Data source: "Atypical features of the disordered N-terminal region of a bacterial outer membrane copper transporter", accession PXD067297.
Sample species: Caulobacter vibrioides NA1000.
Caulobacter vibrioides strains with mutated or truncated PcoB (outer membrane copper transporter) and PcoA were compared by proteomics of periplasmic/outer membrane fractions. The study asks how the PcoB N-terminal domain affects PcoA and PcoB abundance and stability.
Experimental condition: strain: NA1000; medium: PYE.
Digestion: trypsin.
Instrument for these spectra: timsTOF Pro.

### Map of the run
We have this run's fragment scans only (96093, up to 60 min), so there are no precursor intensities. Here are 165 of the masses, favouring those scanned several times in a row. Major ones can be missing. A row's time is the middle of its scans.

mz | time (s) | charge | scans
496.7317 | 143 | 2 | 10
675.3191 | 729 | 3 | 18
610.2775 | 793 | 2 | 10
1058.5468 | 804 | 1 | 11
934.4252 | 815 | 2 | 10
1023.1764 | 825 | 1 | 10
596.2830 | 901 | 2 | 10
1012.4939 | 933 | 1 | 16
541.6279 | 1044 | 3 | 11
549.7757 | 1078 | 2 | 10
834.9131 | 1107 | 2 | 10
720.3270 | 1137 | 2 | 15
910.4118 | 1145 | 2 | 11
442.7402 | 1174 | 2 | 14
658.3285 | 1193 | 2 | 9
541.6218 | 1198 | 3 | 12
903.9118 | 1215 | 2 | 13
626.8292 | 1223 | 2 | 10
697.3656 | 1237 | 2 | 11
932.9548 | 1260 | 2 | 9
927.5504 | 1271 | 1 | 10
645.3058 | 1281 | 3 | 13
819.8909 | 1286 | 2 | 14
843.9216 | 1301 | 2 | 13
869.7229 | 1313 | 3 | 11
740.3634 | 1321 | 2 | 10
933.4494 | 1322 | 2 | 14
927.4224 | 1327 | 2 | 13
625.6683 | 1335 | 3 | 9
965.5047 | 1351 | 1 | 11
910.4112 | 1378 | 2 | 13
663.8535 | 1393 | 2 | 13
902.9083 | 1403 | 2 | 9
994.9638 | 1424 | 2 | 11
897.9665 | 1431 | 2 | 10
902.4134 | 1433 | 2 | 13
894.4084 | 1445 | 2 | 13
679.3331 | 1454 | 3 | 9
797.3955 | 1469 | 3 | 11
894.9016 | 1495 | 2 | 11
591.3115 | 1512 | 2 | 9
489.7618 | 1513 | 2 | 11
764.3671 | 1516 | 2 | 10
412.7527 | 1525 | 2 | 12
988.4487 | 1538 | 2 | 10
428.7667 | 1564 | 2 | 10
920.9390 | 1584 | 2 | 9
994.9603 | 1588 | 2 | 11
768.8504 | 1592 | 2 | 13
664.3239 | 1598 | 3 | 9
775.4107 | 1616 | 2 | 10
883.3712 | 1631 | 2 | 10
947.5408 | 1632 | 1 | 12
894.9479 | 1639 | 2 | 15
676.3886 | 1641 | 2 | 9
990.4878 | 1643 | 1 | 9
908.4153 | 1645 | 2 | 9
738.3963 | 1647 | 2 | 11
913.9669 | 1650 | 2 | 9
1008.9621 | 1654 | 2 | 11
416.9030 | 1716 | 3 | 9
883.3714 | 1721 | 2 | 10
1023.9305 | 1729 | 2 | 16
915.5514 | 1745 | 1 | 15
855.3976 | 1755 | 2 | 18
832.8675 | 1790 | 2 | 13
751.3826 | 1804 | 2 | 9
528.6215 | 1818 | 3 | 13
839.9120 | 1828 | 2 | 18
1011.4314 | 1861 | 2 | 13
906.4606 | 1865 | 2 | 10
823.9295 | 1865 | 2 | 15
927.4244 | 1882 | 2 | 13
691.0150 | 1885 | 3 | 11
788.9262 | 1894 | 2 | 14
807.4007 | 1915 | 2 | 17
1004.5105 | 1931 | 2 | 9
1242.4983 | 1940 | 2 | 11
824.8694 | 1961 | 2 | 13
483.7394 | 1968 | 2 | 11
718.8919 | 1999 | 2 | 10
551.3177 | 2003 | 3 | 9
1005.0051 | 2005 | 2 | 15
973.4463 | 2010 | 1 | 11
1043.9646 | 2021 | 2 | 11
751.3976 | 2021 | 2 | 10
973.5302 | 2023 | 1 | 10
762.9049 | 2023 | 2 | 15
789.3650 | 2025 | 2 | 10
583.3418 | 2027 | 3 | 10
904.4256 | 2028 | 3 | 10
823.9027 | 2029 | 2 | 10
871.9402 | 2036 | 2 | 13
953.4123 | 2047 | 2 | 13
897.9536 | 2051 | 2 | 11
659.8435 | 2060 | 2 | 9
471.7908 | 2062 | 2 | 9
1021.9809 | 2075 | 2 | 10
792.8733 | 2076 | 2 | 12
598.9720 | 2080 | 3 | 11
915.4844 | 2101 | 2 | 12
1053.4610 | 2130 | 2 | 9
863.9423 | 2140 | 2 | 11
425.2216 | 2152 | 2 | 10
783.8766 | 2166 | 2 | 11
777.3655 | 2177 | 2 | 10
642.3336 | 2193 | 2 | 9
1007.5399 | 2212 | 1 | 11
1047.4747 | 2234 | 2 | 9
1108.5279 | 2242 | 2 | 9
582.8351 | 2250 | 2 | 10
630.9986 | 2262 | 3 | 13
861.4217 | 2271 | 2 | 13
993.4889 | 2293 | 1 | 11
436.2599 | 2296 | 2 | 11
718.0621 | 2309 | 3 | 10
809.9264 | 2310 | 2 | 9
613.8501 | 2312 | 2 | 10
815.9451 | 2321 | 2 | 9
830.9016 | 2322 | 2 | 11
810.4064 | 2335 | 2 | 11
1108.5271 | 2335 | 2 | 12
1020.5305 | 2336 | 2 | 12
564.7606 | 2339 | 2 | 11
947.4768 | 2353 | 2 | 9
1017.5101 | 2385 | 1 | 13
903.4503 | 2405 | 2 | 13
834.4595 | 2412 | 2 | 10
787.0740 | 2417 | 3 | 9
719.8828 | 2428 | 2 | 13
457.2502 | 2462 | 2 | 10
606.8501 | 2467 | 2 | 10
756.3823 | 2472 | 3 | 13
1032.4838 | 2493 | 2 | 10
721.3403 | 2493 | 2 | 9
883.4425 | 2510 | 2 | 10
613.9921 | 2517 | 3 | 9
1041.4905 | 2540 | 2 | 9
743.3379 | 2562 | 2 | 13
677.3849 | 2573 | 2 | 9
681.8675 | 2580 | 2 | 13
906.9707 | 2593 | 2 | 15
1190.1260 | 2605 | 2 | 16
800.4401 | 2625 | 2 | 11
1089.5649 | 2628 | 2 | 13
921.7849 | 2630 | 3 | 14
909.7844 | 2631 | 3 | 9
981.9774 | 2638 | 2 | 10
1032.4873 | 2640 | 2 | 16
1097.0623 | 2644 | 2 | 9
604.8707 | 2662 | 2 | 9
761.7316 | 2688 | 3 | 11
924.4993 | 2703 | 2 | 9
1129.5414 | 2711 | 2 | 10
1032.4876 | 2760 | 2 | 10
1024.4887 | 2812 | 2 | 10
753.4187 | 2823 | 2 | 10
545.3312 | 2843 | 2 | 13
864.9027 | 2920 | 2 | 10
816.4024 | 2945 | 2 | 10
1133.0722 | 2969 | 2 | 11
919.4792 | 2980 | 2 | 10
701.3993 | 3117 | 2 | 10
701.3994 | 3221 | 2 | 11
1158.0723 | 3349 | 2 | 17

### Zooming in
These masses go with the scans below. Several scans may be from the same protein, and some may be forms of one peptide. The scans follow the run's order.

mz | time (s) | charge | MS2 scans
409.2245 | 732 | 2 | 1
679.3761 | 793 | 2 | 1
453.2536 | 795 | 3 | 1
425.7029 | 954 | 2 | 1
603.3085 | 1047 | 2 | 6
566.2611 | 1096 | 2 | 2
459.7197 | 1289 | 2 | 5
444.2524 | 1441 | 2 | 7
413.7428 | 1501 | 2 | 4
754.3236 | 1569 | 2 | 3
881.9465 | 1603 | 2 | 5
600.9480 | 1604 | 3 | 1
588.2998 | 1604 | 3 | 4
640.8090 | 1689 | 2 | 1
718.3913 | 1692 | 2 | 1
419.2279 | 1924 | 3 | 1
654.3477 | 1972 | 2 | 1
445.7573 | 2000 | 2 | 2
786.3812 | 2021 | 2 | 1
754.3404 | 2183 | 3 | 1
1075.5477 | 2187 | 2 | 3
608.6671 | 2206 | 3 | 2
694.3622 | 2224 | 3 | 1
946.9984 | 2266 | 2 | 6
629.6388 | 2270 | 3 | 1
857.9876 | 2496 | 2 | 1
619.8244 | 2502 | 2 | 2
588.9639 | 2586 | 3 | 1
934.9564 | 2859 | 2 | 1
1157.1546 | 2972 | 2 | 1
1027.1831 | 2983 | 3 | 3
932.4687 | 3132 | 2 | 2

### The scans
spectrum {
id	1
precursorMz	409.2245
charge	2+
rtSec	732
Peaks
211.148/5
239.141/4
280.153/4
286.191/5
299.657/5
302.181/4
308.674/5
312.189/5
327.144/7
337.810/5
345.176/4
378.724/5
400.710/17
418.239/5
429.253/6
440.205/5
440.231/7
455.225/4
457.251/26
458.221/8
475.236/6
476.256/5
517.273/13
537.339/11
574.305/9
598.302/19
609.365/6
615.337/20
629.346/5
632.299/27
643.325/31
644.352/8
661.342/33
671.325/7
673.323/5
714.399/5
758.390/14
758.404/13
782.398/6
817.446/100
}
Peptide call: RSVGGWR
How sure: secure, 99%
Protein: Autotransporter protein (CCNA_00290, A0A0H3C5K7)
Peak identities:
y4: 475.24
y5: 574.31
y6: 661.34
b5: 457.25
b6: 643.33
y4-NH3: 458.22
b5-NH3: 440.23
a5: 429.25
prec-NH3(2+): 400.71

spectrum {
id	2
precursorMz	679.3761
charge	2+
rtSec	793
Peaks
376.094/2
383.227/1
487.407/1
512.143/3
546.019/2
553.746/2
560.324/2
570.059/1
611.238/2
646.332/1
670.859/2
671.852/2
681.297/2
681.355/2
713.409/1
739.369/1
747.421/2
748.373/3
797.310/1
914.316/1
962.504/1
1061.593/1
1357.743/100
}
Peptide call: AARPTLHLEHGR
How sure: probable, 90%
Protein: Cell division ATP-binding protein FtsE (ftsE, A0A0H3CBQ9)
Peak identities:
y6: 748.37
y8: 962.50
b7: 747.42
prec-NH3(2+): 670.86
prec: 1357.74

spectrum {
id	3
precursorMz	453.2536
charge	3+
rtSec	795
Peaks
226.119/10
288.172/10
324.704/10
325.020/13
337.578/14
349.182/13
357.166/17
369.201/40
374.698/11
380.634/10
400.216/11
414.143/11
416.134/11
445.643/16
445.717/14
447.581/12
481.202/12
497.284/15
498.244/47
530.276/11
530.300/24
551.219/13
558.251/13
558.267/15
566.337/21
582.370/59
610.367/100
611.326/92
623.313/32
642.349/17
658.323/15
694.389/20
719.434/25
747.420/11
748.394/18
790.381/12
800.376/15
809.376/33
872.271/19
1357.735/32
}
Peptide call: AARPTLHLEHGR
How sure: probable, 90%
Protein: Cell division ATP-binding protein FtsE (ftsE, A0A0H3CBQ9)
Peak identities:
y3: 369.20
y4: 498.24
y5: 611.33
y6: 748.39
y6(2+): 374.70
b5: 497.28
b6: 610.37
b7: 747.42
a6: 582.37
a7: 719.43
prec-NH3(3+): 447.58

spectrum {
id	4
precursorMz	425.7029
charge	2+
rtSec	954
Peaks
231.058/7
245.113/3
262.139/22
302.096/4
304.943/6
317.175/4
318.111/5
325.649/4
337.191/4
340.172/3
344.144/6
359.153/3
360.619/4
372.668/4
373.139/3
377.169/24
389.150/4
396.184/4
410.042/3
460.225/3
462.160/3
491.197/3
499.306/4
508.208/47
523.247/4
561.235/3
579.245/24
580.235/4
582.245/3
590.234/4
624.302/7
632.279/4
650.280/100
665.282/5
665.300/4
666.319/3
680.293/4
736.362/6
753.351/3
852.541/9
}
Peptide call: SLAAMDDK
How sure: secure, 99%
Protein: Autotransporter protein (CCNA_00290, A0A0H3C5K7)
Peak identities:
y2: 262.14
y3: 377.17
y4: 508.21
y5: 579.25
y6: 650.28
y6(2+): 325.65
y2-NH3: 245.11
y3-H2O: 359.15
y5-H2O: 561.24
y6-H2O: 632.28
internal AMD: 318.11
internal AAMD: 389.15

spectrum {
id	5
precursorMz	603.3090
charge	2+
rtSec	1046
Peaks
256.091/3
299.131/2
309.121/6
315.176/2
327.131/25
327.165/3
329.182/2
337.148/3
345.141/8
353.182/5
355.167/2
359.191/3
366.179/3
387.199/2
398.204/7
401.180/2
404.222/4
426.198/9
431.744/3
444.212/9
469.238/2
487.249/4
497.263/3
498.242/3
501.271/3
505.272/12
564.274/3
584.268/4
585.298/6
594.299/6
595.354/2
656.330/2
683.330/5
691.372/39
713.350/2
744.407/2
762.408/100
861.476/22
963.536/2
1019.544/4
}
Peptide call: ADGTVASVTATGR
How sure: secure, 99%
Protein: Autotransporter protein (CCNA_00290, A0A0H3C5K7)
Peak identities:
y4: 404.22
y5: 505.27
y7: 691.37
y8: 762.41
y9: 861.48
y11: 1019.54
b4: 345.14
b5: 444.21
y3-H2O: 315.18
y4-NH3: 387.20
y11-H2O(2+): 501.27
b4-H2O: 327.13
b5-H2O: 426.20
b7-H2O: 584.27
b8-H2O: 683.33
prec-H2O(2+): 594.30
internal GTVA: 329.18
internal TVAS: 359.19

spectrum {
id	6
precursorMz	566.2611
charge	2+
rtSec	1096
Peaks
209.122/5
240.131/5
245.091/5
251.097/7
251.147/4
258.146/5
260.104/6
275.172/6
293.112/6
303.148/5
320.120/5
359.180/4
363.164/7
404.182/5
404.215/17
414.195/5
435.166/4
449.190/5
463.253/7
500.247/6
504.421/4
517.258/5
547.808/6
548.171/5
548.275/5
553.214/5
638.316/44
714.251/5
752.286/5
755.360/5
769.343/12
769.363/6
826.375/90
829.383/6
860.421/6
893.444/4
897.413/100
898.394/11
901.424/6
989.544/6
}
Peptide call: AYAGMAYEQK
How sure: secure, 99%
Protein: Autotransporter protein (CCNA_00290, A0A0H3C5K7)
Peak identities:
y2: 275.17
y3: 404.22
y5: 638.32
y6: 769.36
y7: 826.38
y8: 897.41
b4: 363.16
y2-NH3: 258.15
internal YE: 293.11

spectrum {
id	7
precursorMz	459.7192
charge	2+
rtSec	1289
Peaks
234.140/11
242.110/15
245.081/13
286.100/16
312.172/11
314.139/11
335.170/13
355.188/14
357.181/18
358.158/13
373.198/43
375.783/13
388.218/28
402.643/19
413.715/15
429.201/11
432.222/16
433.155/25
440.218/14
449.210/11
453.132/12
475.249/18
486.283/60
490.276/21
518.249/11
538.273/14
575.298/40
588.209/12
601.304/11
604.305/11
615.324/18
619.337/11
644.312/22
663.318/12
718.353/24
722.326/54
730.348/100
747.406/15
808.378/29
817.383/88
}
Peptide call: unassigned

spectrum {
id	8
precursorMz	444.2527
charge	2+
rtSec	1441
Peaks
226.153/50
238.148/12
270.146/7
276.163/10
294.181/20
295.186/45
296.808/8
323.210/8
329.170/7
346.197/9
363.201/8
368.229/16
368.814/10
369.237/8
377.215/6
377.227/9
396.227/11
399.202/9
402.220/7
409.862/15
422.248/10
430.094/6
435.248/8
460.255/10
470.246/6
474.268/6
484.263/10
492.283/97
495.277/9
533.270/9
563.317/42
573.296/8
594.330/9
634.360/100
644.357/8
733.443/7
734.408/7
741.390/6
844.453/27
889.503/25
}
Peptide call: AT[-18.0106]VAAPTFK
How sure: probable, 85%
Protein: Autotransporter protein (CCNA_00290, A0A0H3C5K7)
Peak identities:
y2: 294.18
y4: 492.28
y5: 563.32
y6: 634.36
b5: 396.23
b7: 594.33
b8: 741.39
y3-H2O: 377.22
y4-H2O: 474.27
a3: 226.15
a5: 368.23
prec-H2O(2+): 435.25
internal APT: 270.15

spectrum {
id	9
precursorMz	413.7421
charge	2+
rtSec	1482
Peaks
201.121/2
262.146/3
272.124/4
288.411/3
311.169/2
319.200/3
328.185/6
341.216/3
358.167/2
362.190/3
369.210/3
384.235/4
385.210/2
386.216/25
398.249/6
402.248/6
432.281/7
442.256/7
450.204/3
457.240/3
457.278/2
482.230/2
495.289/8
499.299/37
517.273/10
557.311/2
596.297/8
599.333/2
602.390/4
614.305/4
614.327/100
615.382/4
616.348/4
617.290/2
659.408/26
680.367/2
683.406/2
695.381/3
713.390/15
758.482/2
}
Peptide call: LVDLGGRP
How sure: secure, 99%
Protein: Cell division ATP-binding protein FtsE (ftsE, A0A0H3CBQ9)
Peak identities:
y4: 386.22
y5: 499.30
y6: 614.33
y7: 713.39
b3: 328.19
y7-H2O: 695.38
internal LGGR: 384.24
internal VDLG: 385.21

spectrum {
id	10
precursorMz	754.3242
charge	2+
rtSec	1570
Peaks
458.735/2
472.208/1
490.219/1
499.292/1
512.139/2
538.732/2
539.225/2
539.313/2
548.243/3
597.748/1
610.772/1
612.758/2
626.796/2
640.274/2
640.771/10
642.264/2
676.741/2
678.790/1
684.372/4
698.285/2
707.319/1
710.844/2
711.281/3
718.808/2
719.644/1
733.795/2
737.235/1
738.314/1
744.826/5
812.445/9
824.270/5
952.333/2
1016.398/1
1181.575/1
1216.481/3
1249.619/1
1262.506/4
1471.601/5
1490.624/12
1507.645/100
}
Peptide call: LDADDLQQGGPAVR, carrying an iron(III) ion in place of three protons (+52.911 Da) at an undetermined site
How sure: uncertain, 40%
Protein: Autotransporter protein (CCNA_00290, A0A0H3C5K7), if the peptide is right
Peak identities:
y5: 499.29
y7: 684.37
y8: 812.45
b7: 824.27
b8: 952.33
prec: 1507.65

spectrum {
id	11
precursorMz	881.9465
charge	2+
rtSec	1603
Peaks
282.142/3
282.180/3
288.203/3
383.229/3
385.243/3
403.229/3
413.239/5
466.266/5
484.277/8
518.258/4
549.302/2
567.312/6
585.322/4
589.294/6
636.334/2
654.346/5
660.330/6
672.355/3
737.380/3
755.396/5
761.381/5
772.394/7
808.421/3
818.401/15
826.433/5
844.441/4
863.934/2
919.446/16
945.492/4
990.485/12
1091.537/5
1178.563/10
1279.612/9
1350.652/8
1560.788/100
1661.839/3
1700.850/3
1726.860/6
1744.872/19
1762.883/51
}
Peptide call: TTPIATSTATGTAADDIR
How sure: secure, 99%
Protein: Autotransporter protein (CCNA_00290, A0A0H3C5K7)
Peak identities:
y2: 288.20
y3: 403.23
y4: 518.26
y5: 589.29
y6: 660.33
y7: 761.38
y8: 818.40
y9: 919.45
y10: 990.49
y11: 1091.54
y12: 1178.56
y13: 1279.61
y14: 1350.65
y16: 1560.79
y17: 1661.84
b4: 413.24
b5: 484.28
b6: 585.32
b7: 672.36
b9: 844.44
b10: 945.49
b3-H2O: 282.14
b5-H2O: 466.27
b6-H2O: 567.31
b7-H2O: 654.35
b8-H2O: 755.40
b9-H2O: 826.43
a4: 385.24
prec: 1762.88
internal PIA: 282.18
internal TPIA: 383.23

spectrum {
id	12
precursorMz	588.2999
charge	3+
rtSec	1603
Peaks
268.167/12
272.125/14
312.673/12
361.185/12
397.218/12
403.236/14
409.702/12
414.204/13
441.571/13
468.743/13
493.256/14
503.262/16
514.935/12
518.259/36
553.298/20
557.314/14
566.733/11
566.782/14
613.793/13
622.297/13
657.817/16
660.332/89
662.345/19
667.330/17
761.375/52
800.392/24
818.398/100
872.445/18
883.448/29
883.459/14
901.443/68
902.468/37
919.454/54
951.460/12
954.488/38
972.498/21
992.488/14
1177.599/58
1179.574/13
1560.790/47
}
Same neutral mass as scan 11, in a different charge state and at about the same time. The peaks in common include that scan's y3, y4, y6, y7, y8, y9 and y16.
Peptide call: TTPIATSTATGTAADDIR
How sure: probable, 90%
Protein: Autotransporter protein (CCNA_00290, A0A0H3C5K7)
Peak identities:
y3: 403.24
y4: 518.26
y6: 660.33
y7: 761.38
y8: 818.40
y8(2+): 409.70
y9: 919.45
y16: 1560.79
y8-H2O: 800.39
y9-H2O: 901.44

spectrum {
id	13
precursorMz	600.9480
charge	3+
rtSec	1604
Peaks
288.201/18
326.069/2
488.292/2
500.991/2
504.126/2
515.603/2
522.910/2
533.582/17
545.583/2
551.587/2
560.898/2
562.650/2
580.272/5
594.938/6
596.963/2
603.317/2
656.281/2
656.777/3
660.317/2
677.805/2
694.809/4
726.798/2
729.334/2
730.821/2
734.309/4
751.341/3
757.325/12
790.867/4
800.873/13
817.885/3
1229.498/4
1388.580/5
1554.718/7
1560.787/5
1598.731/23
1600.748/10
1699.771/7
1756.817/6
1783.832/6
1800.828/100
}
Peptide call: TTPIATSTATGTAADDIR + a calcium ion in place of two protons (+37.947 Da) (site open)
How sure: uncertain, 40%
Protein: Autotransporter protein (CCNA_00290, A0A0H3C5K7), if the peptide is right
Peak identities:
y2: 288.20
y14: 1388.58
y14(2+): 694.81
y15(2+): 751.34
y16: 1598.73
y16(3+): 533.58
y17: 1699.77
y16-H2O(2+): 790.87
prec-H2O(3+): 594.94
prec: 1800.83

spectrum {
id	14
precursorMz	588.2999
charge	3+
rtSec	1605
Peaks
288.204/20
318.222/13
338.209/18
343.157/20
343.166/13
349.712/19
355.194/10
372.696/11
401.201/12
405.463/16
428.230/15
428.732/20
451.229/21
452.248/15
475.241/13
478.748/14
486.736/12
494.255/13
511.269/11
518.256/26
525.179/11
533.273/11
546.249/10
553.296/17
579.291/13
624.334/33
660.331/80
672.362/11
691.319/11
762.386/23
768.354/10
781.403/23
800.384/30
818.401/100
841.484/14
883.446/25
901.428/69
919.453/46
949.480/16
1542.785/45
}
Same precursor as scan 12 and at about the same time. Recurring here: scan 12's y4, y6, y8 and y9.
Peptide call: TTPIATSTATGTAADDIR
How sure: probable, 90%
Protein: Autotransporter protein (CCNA_00290, A0A0H3C5K7)
Peak identities:
y2: 288.20
y4: 518.26
y6: 660.33
y8: 818.40
y9: 919.45
b7: 672.36
y8-H2O: 800.38
y9-H2O: 901.43
y9-H2O(2+): 451.23
y10-H2O(2+): 486.74
y16-H2O: 1542.79

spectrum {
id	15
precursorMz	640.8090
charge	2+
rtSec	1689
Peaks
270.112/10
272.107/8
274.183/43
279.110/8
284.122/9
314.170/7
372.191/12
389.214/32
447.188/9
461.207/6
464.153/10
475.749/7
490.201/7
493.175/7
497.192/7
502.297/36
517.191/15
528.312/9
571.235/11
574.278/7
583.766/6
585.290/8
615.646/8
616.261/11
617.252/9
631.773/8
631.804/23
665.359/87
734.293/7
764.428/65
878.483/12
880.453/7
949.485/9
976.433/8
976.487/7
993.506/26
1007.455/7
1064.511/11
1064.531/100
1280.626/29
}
Peptide call: TDAN[+0.9840]NVYIDVR
How sure: probable, 90%
Other possibilities: TDANN[+0.9840]VYIDVR, outside chance, 10%
The site of the modification is ambiguous.
Protein: Autotransporter protein (CCNA_00290, A0A0H3C5K7)
Peak identities, assuming the first:
y2: 274.18
y3: 389.21
y4: 502.30
y5: 665.36
y6: 764.43
y7: 878.48
y8: 993.51
y9: 1064.53
b5: 517.19
b6: 616.26
y3-NH3: 372.19
y8-NH3: 976.49
b3-H2O: 270.11
prec-H2O(2+): 631.80

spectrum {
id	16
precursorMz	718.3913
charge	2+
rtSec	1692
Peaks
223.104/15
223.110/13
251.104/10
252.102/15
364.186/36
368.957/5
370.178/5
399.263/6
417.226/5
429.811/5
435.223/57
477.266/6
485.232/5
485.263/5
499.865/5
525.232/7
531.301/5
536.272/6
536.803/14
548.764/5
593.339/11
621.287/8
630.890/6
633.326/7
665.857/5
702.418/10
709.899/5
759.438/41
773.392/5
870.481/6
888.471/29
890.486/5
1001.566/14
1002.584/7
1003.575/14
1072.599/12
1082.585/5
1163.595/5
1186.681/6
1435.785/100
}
Peptide call: SYLALEGGVEAAKK
How sure: probable, 90%
Protein: Autotransporter protein (CCNA_00290, A0A0H3C5K7)
Peak identities:
y7: 702.42
y8: 759.44
y9: 888.47
y10: 1001.57
y11: 1072.60
y11(2+): 536.80
y12(2+): 593.34
b2: 251.10
b3: 364.19
b4: 435.22
y9-H2O: 870.48
b8-H2O: 773.39
a2: 223.11
prec: 1435.79

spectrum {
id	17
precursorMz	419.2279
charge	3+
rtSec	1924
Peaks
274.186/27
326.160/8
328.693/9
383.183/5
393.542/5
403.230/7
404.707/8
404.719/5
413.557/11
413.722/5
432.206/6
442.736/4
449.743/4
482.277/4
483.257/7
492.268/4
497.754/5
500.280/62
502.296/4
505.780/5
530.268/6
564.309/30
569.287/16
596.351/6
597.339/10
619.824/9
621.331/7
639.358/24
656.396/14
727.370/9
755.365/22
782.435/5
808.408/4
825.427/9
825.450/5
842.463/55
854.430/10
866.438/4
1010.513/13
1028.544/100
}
Peptide call: QVWWRPEVR
How sure: secure, 99%
Protein: Autotransporter protein (CCNA_00290, A0A0H3C5K7)
Peak identities:
y2: 274.19
y3: 403.23
y4: 500.28
y5: 656.40
y5(2+): 328.69
y6: 842.46
y7: 1028.54
y8(2+): 564.31
y4-H2O: 482.28
y4-NH3: 483.26
y5-NH3: 639.36
y6-NH3: 825.43
y7-H2O: 1010.51
prec-NH3(3+): 413.56
internal WRPE: 569.29

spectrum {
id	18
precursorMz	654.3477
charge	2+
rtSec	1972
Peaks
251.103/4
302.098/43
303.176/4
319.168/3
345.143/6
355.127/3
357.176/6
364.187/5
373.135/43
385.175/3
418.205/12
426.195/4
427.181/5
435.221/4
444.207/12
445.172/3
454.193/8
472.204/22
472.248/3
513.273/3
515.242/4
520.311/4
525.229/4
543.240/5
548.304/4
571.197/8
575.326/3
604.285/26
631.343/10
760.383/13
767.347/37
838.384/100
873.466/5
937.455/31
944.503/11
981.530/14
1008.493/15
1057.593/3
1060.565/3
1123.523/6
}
Against scan 16, the neutral mass is about 128.09 Da lighter. Shared peaks include that scan's b2, b3 and b4. Moved by the same mass: that scan's y8 to 631.34 (y7 here), y9 to 760.38 (y8 here), y10 to 873.47 (y9 here), y11 to 944.50 (y10 here).
Peptide call: SYLALEGGVEAAK
How sure: favoured, 80%
Protein: Autotransporter protein (CCNA_00290, A0A0H3C5K7), if the peptide is right
Peak identities:
y7: 631.34
y8: 760.38
y9: 873.47
y10: 944.50
y11: 1057.59
b2: 251.10
b3: 364.19
b4: 435.22
b5: 548.30
a5: 520.31

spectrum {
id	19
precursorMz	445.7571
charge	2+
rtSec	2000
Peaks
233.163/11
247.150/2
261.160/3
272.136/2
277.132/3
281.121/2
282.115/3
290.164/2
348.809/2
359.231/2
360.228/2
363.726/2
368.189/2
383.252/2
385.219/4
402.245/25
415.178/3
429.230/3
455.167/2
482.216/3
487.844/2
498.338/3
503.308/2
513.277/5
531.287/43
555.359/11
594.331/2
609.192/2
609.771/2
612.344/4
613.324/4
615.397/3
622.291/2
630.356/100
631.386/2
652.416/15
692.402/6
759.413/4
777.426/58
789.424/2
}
Peptide call: LFVELNR
How sure: secure, 99%
Protein: Cell division ATP-binding protein FtsE (ftsE, A0A0H3CBQ9)
Peak identities:
y3: 402.25
y4: 531.29
y5: 630.36
y6: 777.43
b2: 261.16
b3: 360.23
y2-NH3: 272.14
y3-NH3: 385.22
y4-H2O: 513.28
y5-H2O: 612.34
y5-NH3: 613.32
y6-H2O: 759.41
a2: 233.16

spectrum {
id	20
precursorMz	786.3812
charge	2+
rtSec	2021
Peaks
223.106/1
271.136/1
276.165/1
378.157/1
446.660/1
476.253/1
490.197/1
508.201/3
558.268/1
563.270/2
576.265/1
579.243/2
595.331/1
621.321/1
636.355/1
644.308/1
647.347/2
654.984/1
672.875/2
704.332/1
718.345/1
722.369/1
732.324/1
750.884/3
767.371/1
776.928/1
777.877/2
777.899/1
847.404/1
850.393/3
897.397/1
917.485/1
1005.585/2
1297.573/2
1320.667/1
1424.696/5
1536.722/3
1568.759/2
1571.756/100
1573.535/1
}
Peptide call: FKGGNAFSLAAMDDK
How sure: probable, 90%
Protein: Autotransporter protein (CCNA_00290, A0A0H3C5K7)
Peak identities:
y4: 508.20
y5: 579.24
y8: 850.39
y14: 1424.70
b2: 276.17
b7: 722.37
y4-H2O: 490.20
b6-NH3: 558.27
b14-H2O(2+): 704.33
prec-NH3(2+): 777.88
prec: 1571.76

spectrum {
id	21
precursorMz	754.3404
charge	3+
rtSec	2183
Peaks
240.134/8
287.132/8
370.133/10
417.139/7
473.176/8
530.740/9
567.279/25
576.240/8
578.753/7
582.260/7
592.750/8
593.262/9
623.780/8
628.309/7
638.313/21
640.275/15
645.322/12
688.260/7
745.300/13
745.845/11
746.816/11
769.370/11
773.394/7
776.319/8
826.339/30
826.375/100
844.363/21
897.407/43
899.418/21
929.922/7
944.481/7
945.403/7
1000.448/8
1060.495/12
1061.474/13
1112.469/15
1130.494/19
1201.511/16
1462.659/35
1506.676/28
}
Against scan 6, the neutral mass is about 1129.49 Da heavier. Recurring here: scan 6's y5, y6, y7 and y8.
Peptide call: NSADWNGVTANAYAGMAYEQK
How sure: secure, 99%
Protein: Autotransporter protein (CCNA_00290, A0A0H3C5K7)
Peak identities:
y4: 567.28
y5: 638.31
y6: 769.37
y7: 826.38
y8: 897.41
y9: 1060.50
y9(2+): 530.74
b6: 688.26
b7: 745.30
b8: 844.36
b9: 945.40
b11: 1130.49
b12: 1201.51
b4-H2O: 370.13
b8-H2O: 826.34
b11-H2O: 1112.47
internal TAN: 287.13
internal DWNG: 473.18

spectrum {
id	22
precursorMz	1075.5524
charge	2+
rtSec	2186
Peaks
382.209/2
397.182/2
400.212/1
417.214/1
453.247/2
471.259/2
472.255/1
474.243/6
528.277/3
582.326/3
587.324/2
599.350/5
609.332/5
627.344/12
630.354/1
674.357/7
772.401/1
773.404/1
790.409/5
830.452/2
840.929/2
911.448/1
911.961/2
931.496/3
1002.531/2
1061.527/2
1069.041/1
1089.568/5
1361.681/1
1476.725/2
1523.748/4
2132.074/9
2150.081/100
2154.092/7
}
Peptide call: GAISAAGVYN[+0.9840]GVSATGVSIGAGGGR
How sure: probable, 90%
Protein: Autotransporter protein (CCNA_00290, A0A0H3C5K7)
Peak identities:
y5: 417.21
y6: 474.24
y7: 587.32
y8: 674.36
y10: 830.45
y11: 931.50
y12: 1002.53
y13: 1089.57
y17: 1523.75
y21(2+): 911.45
b5: 400.21
b6: 471.26
b7: 528.28
b8: 627.34
b9: 790.41
b12: 1061.53
b17: 1476.73
b5-H2O: 382.21
b6-H2O: 453.25
b8-H2O: 609.33
b9-H2O: 772.40
a8: 599.35
prec: 2150.08

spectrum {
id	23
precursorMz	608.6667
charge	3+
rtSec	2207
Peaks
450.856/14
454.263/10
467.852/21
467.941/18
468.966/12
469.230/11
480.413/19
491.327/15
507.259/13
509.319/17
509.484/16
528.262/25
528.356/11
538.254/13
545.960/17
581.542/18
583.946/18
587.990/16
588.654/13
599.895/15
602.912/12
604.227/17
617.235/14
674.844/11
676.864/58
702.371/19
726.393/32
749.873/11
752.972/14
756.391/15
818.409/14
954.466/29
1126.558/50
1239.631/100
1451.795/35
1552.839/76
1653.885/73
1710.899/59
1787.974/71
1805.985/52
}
Peptide call: LGTTVLIATHDEDLVAR
How sure: secure, 99%
Protein: Cell division ATP-binding protein FtsE (ftsE, A0A0H3CBQ9)
Peak identities:
y6: 702.37
y8: 954.47
y9(2+): 528.26
y10: 1126.56
y11: 1239.63
y12(2+): 676.86
y13: 1451.80
y13(2+): 726.39
y14: 1552.84
y15: 1653.89
y16: 1710.90
y8-NH3(2+): 469.23
b5-H2O: 454.26
b13-H2O(2+): 674.84

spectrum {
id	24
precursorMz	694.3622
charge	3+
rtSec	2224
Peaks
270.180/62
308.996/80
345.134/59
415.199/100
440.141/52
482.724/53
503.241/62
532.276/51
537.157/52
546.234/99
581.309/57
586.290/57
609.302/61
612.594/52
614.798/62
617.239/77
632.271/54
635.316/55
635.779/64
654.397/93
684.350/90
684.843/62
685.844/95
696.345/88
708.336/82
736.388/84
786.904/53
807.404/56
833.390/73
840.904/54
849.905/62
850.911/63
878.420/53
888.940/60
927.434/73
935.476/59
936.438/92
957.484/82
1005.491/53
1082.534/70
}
Peptide call: GLVIAAGASATSFGNSGSVSATR
How sure: uncertain, 60%
Protein: Autotransporter protein (CCNA_00290, A0A0H3C5K7), if the peptide is right
Peak identities:
y9: 878.42
y11: 1082.53
y19(2+): 849.91
b3: 270.18
y19-H2O(2+): 840.90

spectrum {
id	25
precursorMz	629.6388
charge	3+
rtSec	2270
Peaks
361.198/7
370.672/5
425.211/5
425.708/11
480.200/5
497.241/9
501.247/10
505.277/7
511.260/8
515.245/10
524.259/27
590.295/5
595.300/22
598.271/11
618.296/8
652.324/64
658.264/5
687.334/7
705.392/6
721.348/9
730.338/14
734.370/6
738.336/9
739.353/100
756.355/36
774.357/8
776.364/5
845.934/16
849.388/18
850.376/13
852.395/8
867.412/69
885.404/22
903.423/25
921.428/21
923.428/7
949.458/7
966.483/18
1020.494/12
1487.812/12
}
Peptide call: VGEQTTASFVQSGAYWR
How sure: secure, 99%
Protein: Autotransporter protein (CCNA_00290, A0A0H3C5K7)
Peak identities:
y2: 361.20
y3: 524.26
y4: 595.30
y5: 652.32
y6: 739.35
y7: 867.41
y8: 966.48
b5: 515.25
b7: 687.33
b8: 774.36
b9: 921.43
b10: 1020.49
y6-H2O: 721.35
y7-H2O: 849.39
y7-NH3: 850.38
y7-H2O(2+): 425.21
y8-NH3: 949.46
y16-H2O(2+): 885.40
b5-H2O: 497.24
b8-H2O: 756.36
b9-H2O: 903.42

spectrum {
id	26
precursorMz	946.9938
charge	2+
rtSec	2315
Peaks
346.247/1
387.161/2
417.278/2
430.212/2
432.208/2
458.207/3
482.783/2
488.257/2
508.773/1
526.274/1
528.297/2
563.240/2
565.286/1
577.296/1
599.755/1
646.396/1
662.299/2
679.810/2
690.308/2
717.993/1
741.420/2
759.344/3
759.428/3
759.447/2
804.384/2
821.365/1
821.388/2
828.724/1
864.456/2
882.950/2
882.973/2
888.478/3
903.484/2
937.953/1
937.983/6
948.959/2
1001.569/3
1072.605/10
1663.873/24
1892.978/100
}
Against scan 16, the neutral mass is about 457.20 Da heavier. Recurring here: scan 16's y8, y9, y10 and y11. Moved by the same mass: scan 16's b3 to 821.39 (b8 here).
Peptide call: AGTPMSYLALEGGVEAAKK
How sure: secure, 99%
Protein: Autotransporter protein (CCNA_00290, A0A0H3C5K7)
Peak identities:
y3: 346.25
y4: 417.28
y8: 759.43
y9: 888.48
y10: 1001.57
y11: 1072.61
y16: 1663.87
y17(2+): 882.97
b5: 458.21
b8: 821.39
y8-H2O: 741.42
y11-NH3(2+): 528.30
a5: 430.21
prec-H2O(2+): 937.98
prec: 1892.98

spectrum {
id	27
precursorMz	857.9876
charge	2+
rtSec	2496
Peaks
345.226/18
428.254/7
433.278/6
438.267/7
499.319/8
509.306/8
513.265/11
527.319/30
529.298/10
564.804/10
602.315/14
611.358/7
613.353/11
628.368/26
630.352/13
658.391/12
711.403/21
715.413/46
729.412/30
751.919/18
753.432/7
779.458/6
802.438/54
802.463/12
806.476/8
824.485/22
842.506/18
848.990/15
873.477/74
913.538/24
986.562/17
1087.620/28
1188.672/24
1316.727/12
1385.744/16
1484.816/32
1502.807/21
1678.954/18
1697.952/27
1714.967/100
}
Peptide call: LVVSGATTIASGAELGIR
How sure: secure, 99%
Protein: Autotransporter protein (CCNA_00290, A0A0H3C5K7)
Peak identities:
y3: 345.23
y6: 658.39
y7: 715.41
y8: 802.44
y9: 873.48
y10: 986.56
y11: 1087.62
y12: 1188.67
y13(2+): 630.35
y14: 1316.73
y16: 1502.81
y16(2+): 751.92
b6: 527.32
b7: 628.37
b8: 729.41
b9: 842.51
b10: 913.54
y15-H2O: 1385.74
y16-H2O: 1484.82
b5-H2O: 438.27
b6-H2O: 509.31
b8-H2O: 711.40
b9-H2O: 824.49
prec-H2O(2+): 848.99
prec: 1714.97

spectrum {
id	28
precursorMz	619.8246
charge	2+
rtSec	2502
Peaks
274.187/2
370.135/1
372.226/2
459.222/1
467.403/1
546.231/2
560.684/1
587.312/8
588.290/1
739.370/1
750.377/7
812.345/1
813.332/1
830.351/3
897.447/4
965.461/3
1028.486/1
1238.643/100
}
Peptide call: [-17.0265]-QVWWRPEVR
How sure: probable, 90%
Protein: Autotransporter protein (CCNA_00290, A0A0H3C5K7)
Peak identities:
y2: 274.19
b5: 739.37
b7: 965.46
prec: 1238.64
Probably co-isolated: NTDGVDLDMFYSQPQK [z=3] - y3 372.23, y5 587.31, y6 750.38, b8 830.35, y7 897.45, y8 1028.49

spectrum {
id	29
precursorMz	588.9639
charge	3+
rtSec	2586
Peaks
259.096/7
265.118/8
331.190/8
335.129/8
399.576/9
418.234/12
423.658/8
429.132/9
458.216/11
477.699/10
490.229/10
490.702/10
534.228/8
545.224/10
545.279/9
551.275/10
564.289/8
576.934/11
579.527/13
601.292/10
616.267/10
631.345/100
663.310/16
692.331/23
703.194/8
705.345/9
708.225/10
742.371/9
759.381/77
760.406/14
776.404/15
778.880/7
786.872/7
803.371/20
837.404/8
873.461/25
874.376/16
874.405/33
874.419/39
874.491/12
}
Peptide call: AGTPMSYLALEGGVEAAK
How sure: uncertain, 60%
Protein: Autotransporter protein (CCNA_00290, A0A0H3C5K7), if the peptide is right
Peak identities:
y4: 418.23
y7: 631.35
y9: 873.46
y8-H2O: 742.37
y15-H2O(2+): 759.38
b8-H2O: 803.37
b9-H2O: 874.42

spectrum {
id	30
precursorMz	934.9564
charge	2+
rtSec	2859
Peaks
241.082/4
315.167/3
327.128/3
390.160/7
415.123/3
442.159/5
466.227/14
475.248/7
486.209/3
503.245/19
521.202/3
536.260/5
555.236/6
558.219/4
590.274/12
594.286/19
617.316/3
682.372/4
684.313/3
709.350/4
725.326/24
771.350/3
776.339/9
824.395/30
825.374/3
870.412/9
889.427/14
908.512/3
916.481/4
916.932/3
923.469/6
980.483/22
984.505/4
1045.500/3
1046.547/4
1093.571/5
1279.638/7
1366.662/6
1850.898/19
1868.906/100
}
Peptide call: TSSNLSGELGVVMGADFGK
How sure: secure, 99%
Protein: Autotransporter protein (CCNA_00290, A0A0H3C5K7)
Peak identities:
y4: 466.23
y6: 594.29
y7: 725.33
y8: 824.40
y9: 923.47
y10: 980.48
y11: 1093.57
y13: 1279.64
y14: 1366.66
b4: 390.16
b5: 503.25
b6: 590.27
b8: 776.34
b9: 889.43
a5: 475.25
prec: 1868.91
internal SNL: 315.17

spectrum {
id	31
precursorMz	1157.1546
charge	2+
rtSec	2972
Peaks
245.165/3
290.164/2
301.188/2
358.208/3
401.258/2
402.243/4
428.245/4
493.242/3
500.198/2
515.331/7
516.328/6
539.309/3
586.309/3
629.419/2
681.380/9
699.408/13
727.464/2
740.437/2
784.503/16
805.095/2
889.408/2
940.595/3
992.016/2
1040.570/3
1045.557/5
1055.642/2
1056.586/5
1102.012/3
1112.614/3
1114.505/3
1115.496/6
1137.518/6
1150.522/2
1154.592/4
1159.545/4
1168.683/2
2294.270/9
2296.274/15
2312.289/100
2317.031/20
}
Peptide call: VTNLGTLSTTGVNNGVGVLIIGGR isolated at M+1
How sure: probable, 90%
Protein: Autotransporter protein (CCNA_00290, A0A0H3C5K7)
Peak identities:
y4: 402.24
y5: 515.33
y8: 784.50
y10: 940.60
y12: 1168.68
y22(2+): 1056.59
b4: 428.25
b6: 586.31
b7: 699.41
b11: 1045.56
b7-H2O: 681.38
prec: 2312.29

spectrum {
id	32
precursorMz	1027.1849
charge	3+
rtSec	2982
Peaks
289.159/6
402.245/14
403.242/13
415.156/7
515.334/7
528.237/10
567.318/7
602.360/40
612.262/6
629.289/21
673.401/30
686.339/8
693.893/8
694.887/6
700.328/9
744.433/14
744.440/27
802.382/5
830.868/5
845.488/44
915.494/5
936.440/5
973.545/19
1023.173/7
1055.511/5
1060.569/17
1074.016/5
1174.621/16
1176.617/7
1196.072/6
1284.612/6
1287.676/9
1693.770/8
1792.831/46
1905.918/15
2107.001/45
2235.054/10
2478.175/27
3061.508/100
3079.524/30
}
Peptide call: NDGQITATSYEANATGVVLNSGATAASILNR
How sure: secure, 99%
Protein: Autotransporter protein (CCNA_00290, A0A0H3C5K7)
Peak identities:
y2: 289.16
y3: 402.25
y4: 515.33
y5: 602.36
y6: 673.40
y7: 744.43
y8: 845.49
y10: 973.55
y11: 1060.57
y12: 1174.62
y13: 1287.68
y14(2+): 693.89
b4: 415.16
b5: 528.24
b6: 629.29
b7: 700.33
b17: 1693.77
b18: 1792.83
b19: 1905.92
b21: 2107.00
b23: 2235.05
b26: 2478.18
b6-NH3: 612.26
prec: 3079.52

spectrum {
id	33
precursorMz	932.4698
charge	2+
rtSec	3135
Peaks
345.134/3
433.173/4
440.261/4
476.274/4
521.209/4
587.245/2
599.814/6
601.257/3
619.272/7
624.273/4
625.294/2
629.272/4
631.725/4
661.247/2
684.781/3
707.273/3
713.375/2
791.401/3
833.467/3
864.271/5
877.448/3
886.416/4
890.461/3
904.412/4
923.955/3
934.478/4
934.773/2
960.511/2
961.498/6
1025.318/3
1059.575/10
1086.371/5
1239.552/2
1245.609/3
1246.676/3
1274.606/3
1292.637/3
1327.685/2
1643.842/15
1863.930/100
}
Peptide call: YGPDSVWVQEINSLTR
How sure: probable, 90%
Protein: Autotransporter protein (CCNA_00290, A0A0H3C5K7)
Peak identities:
y4: 476.27
y8: 960.51
y9: 1059.58
y14: 1643.84
b4: 433.17
b6: 619.27
b8: 904.41
b11: 1274.61
y11-NH3: 1327.69
b6-H2O: 601.26
b8-H2O: 886.42
prec-NH3(2+): 923.96
prec: 1863.93

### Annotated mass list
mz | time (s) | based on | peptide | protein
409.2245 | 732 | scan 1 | RSVGGWR | Autotransporter protein (A0A0H3C5K7)
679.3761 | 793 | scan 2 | AARPTLHLEHGR | ftsE
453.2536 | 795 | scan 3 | AARPTLHLEHGR | ftsE
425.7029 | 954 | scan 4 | SLAAMDDK | Autotransporter protein (A0A0H3C5K7)
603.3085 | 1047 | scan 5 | ADGTVASVTATGR | Autotransporter protein (A0A0H3C5K7)
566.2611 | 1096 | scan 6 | AYAGMAYEQK | Autotransporter protein (A0A0H3C5K7)
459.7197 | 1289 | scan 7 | not assigned | -
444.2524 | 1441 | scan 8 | AT[-18.0106]VAAPTFK | Autotransporter protein (A0A0H3C5K7)
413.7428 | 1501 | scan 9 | LVDLGGRP | ftsE
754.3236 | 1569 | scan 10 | LDADDLQQGGPAVR and an iron(III) ion in place of three protons (+52.911 Da), position not fixed by the fragments (only a guess) | Autotransporter protein (A0A0H3C5K7), if the peptide is right
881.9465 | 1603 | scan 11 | TTPIATSTATGTAADDIR | Autotransporter protein (A0A0H3C5K7)
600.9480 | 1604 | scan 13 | TTPIATSTATGTAADDIR plus a calcium ion in place of two protons (+37.947 Da), site not determined (only a guess) | Autotransporter protein (A0A0H3C5K7), if the peptide is right
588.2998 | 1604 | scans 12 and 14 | TTPIATSTATGTAADDIR | Autotransporter protein (A0A0H3C5K7)
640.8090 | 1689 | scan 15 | TDAN[+0.9840]NVYIDVR (site uncertain) | Autotransporter protein (A0A0H3C5K7)
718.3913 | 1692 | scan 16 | SYLALEGGVEAAKK | Autotransporter protein (A0A0H3C5K7)
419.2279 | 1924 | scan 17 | QVWWRPEVR | Autotransporter protein (A0A0H3C5K7)
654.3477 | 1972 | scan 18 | SYLALEGGVEAAK (uncertain) | Autotransporter protein (A0A0H3C5K7), if the peptide is right
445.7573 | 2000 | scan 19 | LFVELNR | ftsE
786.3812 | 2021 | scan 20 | FKGGNAFSLAAMDDK | Autotransporter protein (A0A0H3C5K7)
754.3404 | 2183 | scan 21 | NSADWNGVTANAYAGMAYEQK | Autotransporter protein (A0A0H3C5K7)
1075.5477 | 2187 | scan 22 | GAISAAGVYN[+0.9840]GVSATGVSIGAGGGR | Autotransporter protein (A0A0H3C5K7)
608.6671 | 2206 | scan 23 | LGTTVLIATHDEDLVAR | ftsE
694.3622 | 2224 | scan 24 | GLVIAAGASATSFGNSGSVSATR (uncertain) | Autotransporter protein (A0A0H3C5K7), if the peptide is right
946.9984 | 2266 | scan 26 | AGTPMSYLALEGGVEAAKK | Autotransporter protein (A0A0H3C5K7)
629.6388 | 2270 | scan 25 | VGEQTTASFVQSGAYWR | Autotransporter protein (A0A0H3C5K7)
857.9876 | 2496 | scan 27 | LVVSGATTIASGAELGIR | Autotransporter protein (A0A0H3C5K7)
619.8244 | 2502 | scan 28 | [-17.0265]-QVWWRPEVR | Autotransporter protein (A0A0H3C5K7)
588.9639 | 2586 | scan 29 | AGTPMSYLALEGGVEAAK (uncertain) | Autotransporter protein (A0A0H3C5K7), if the peptide is right
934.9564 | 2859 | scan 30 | TSSNLSGELGVVMGADFGK | Autotransporter protein (A0A0H3C5K7)
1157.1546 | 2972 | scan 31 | VTNLGTLSTTGVNNGVGVLIIGGR isolated at M+1 | Autotransporter protein (A0A0H3C5K7)
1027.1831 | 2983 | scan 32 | NDGQITATSYEANATGVVLNSGATAASILNR | Autotransporter protein (A0A0H3C5K7)
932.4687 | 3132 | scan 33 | YGPDSVWVQEINSLTR | Autotransporter protein (A0A0H3C5K7)

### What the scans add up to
- Scans 1, 4, 5, 6, 8, 11, 12, 14, 15, 16, 17, 20, 21, 22, 25, 26, 27, 28, 30, 31, 32 and 33: 19 peptides of Autotransporter protein (CCNA_00290, A0A0H3C5K7). These scans cover residues 37-54, 78-101, 349-373, 383-413, 484-505, 650-667, 709-719, 802-817, 865-888, 923-943, 982-1009, 1027-1041 and 1053-1071 of its 1085 residues. Scans 10, 13, 18, 24 and 29 may belong here too.
- Scans 2, 3, 9, 19 and 23: 4 peptides of Cell division ATP-binding protein FtsE (ftsE, A0A0H3CBQ9). These scans cover residues 192-235 of its 235 residues.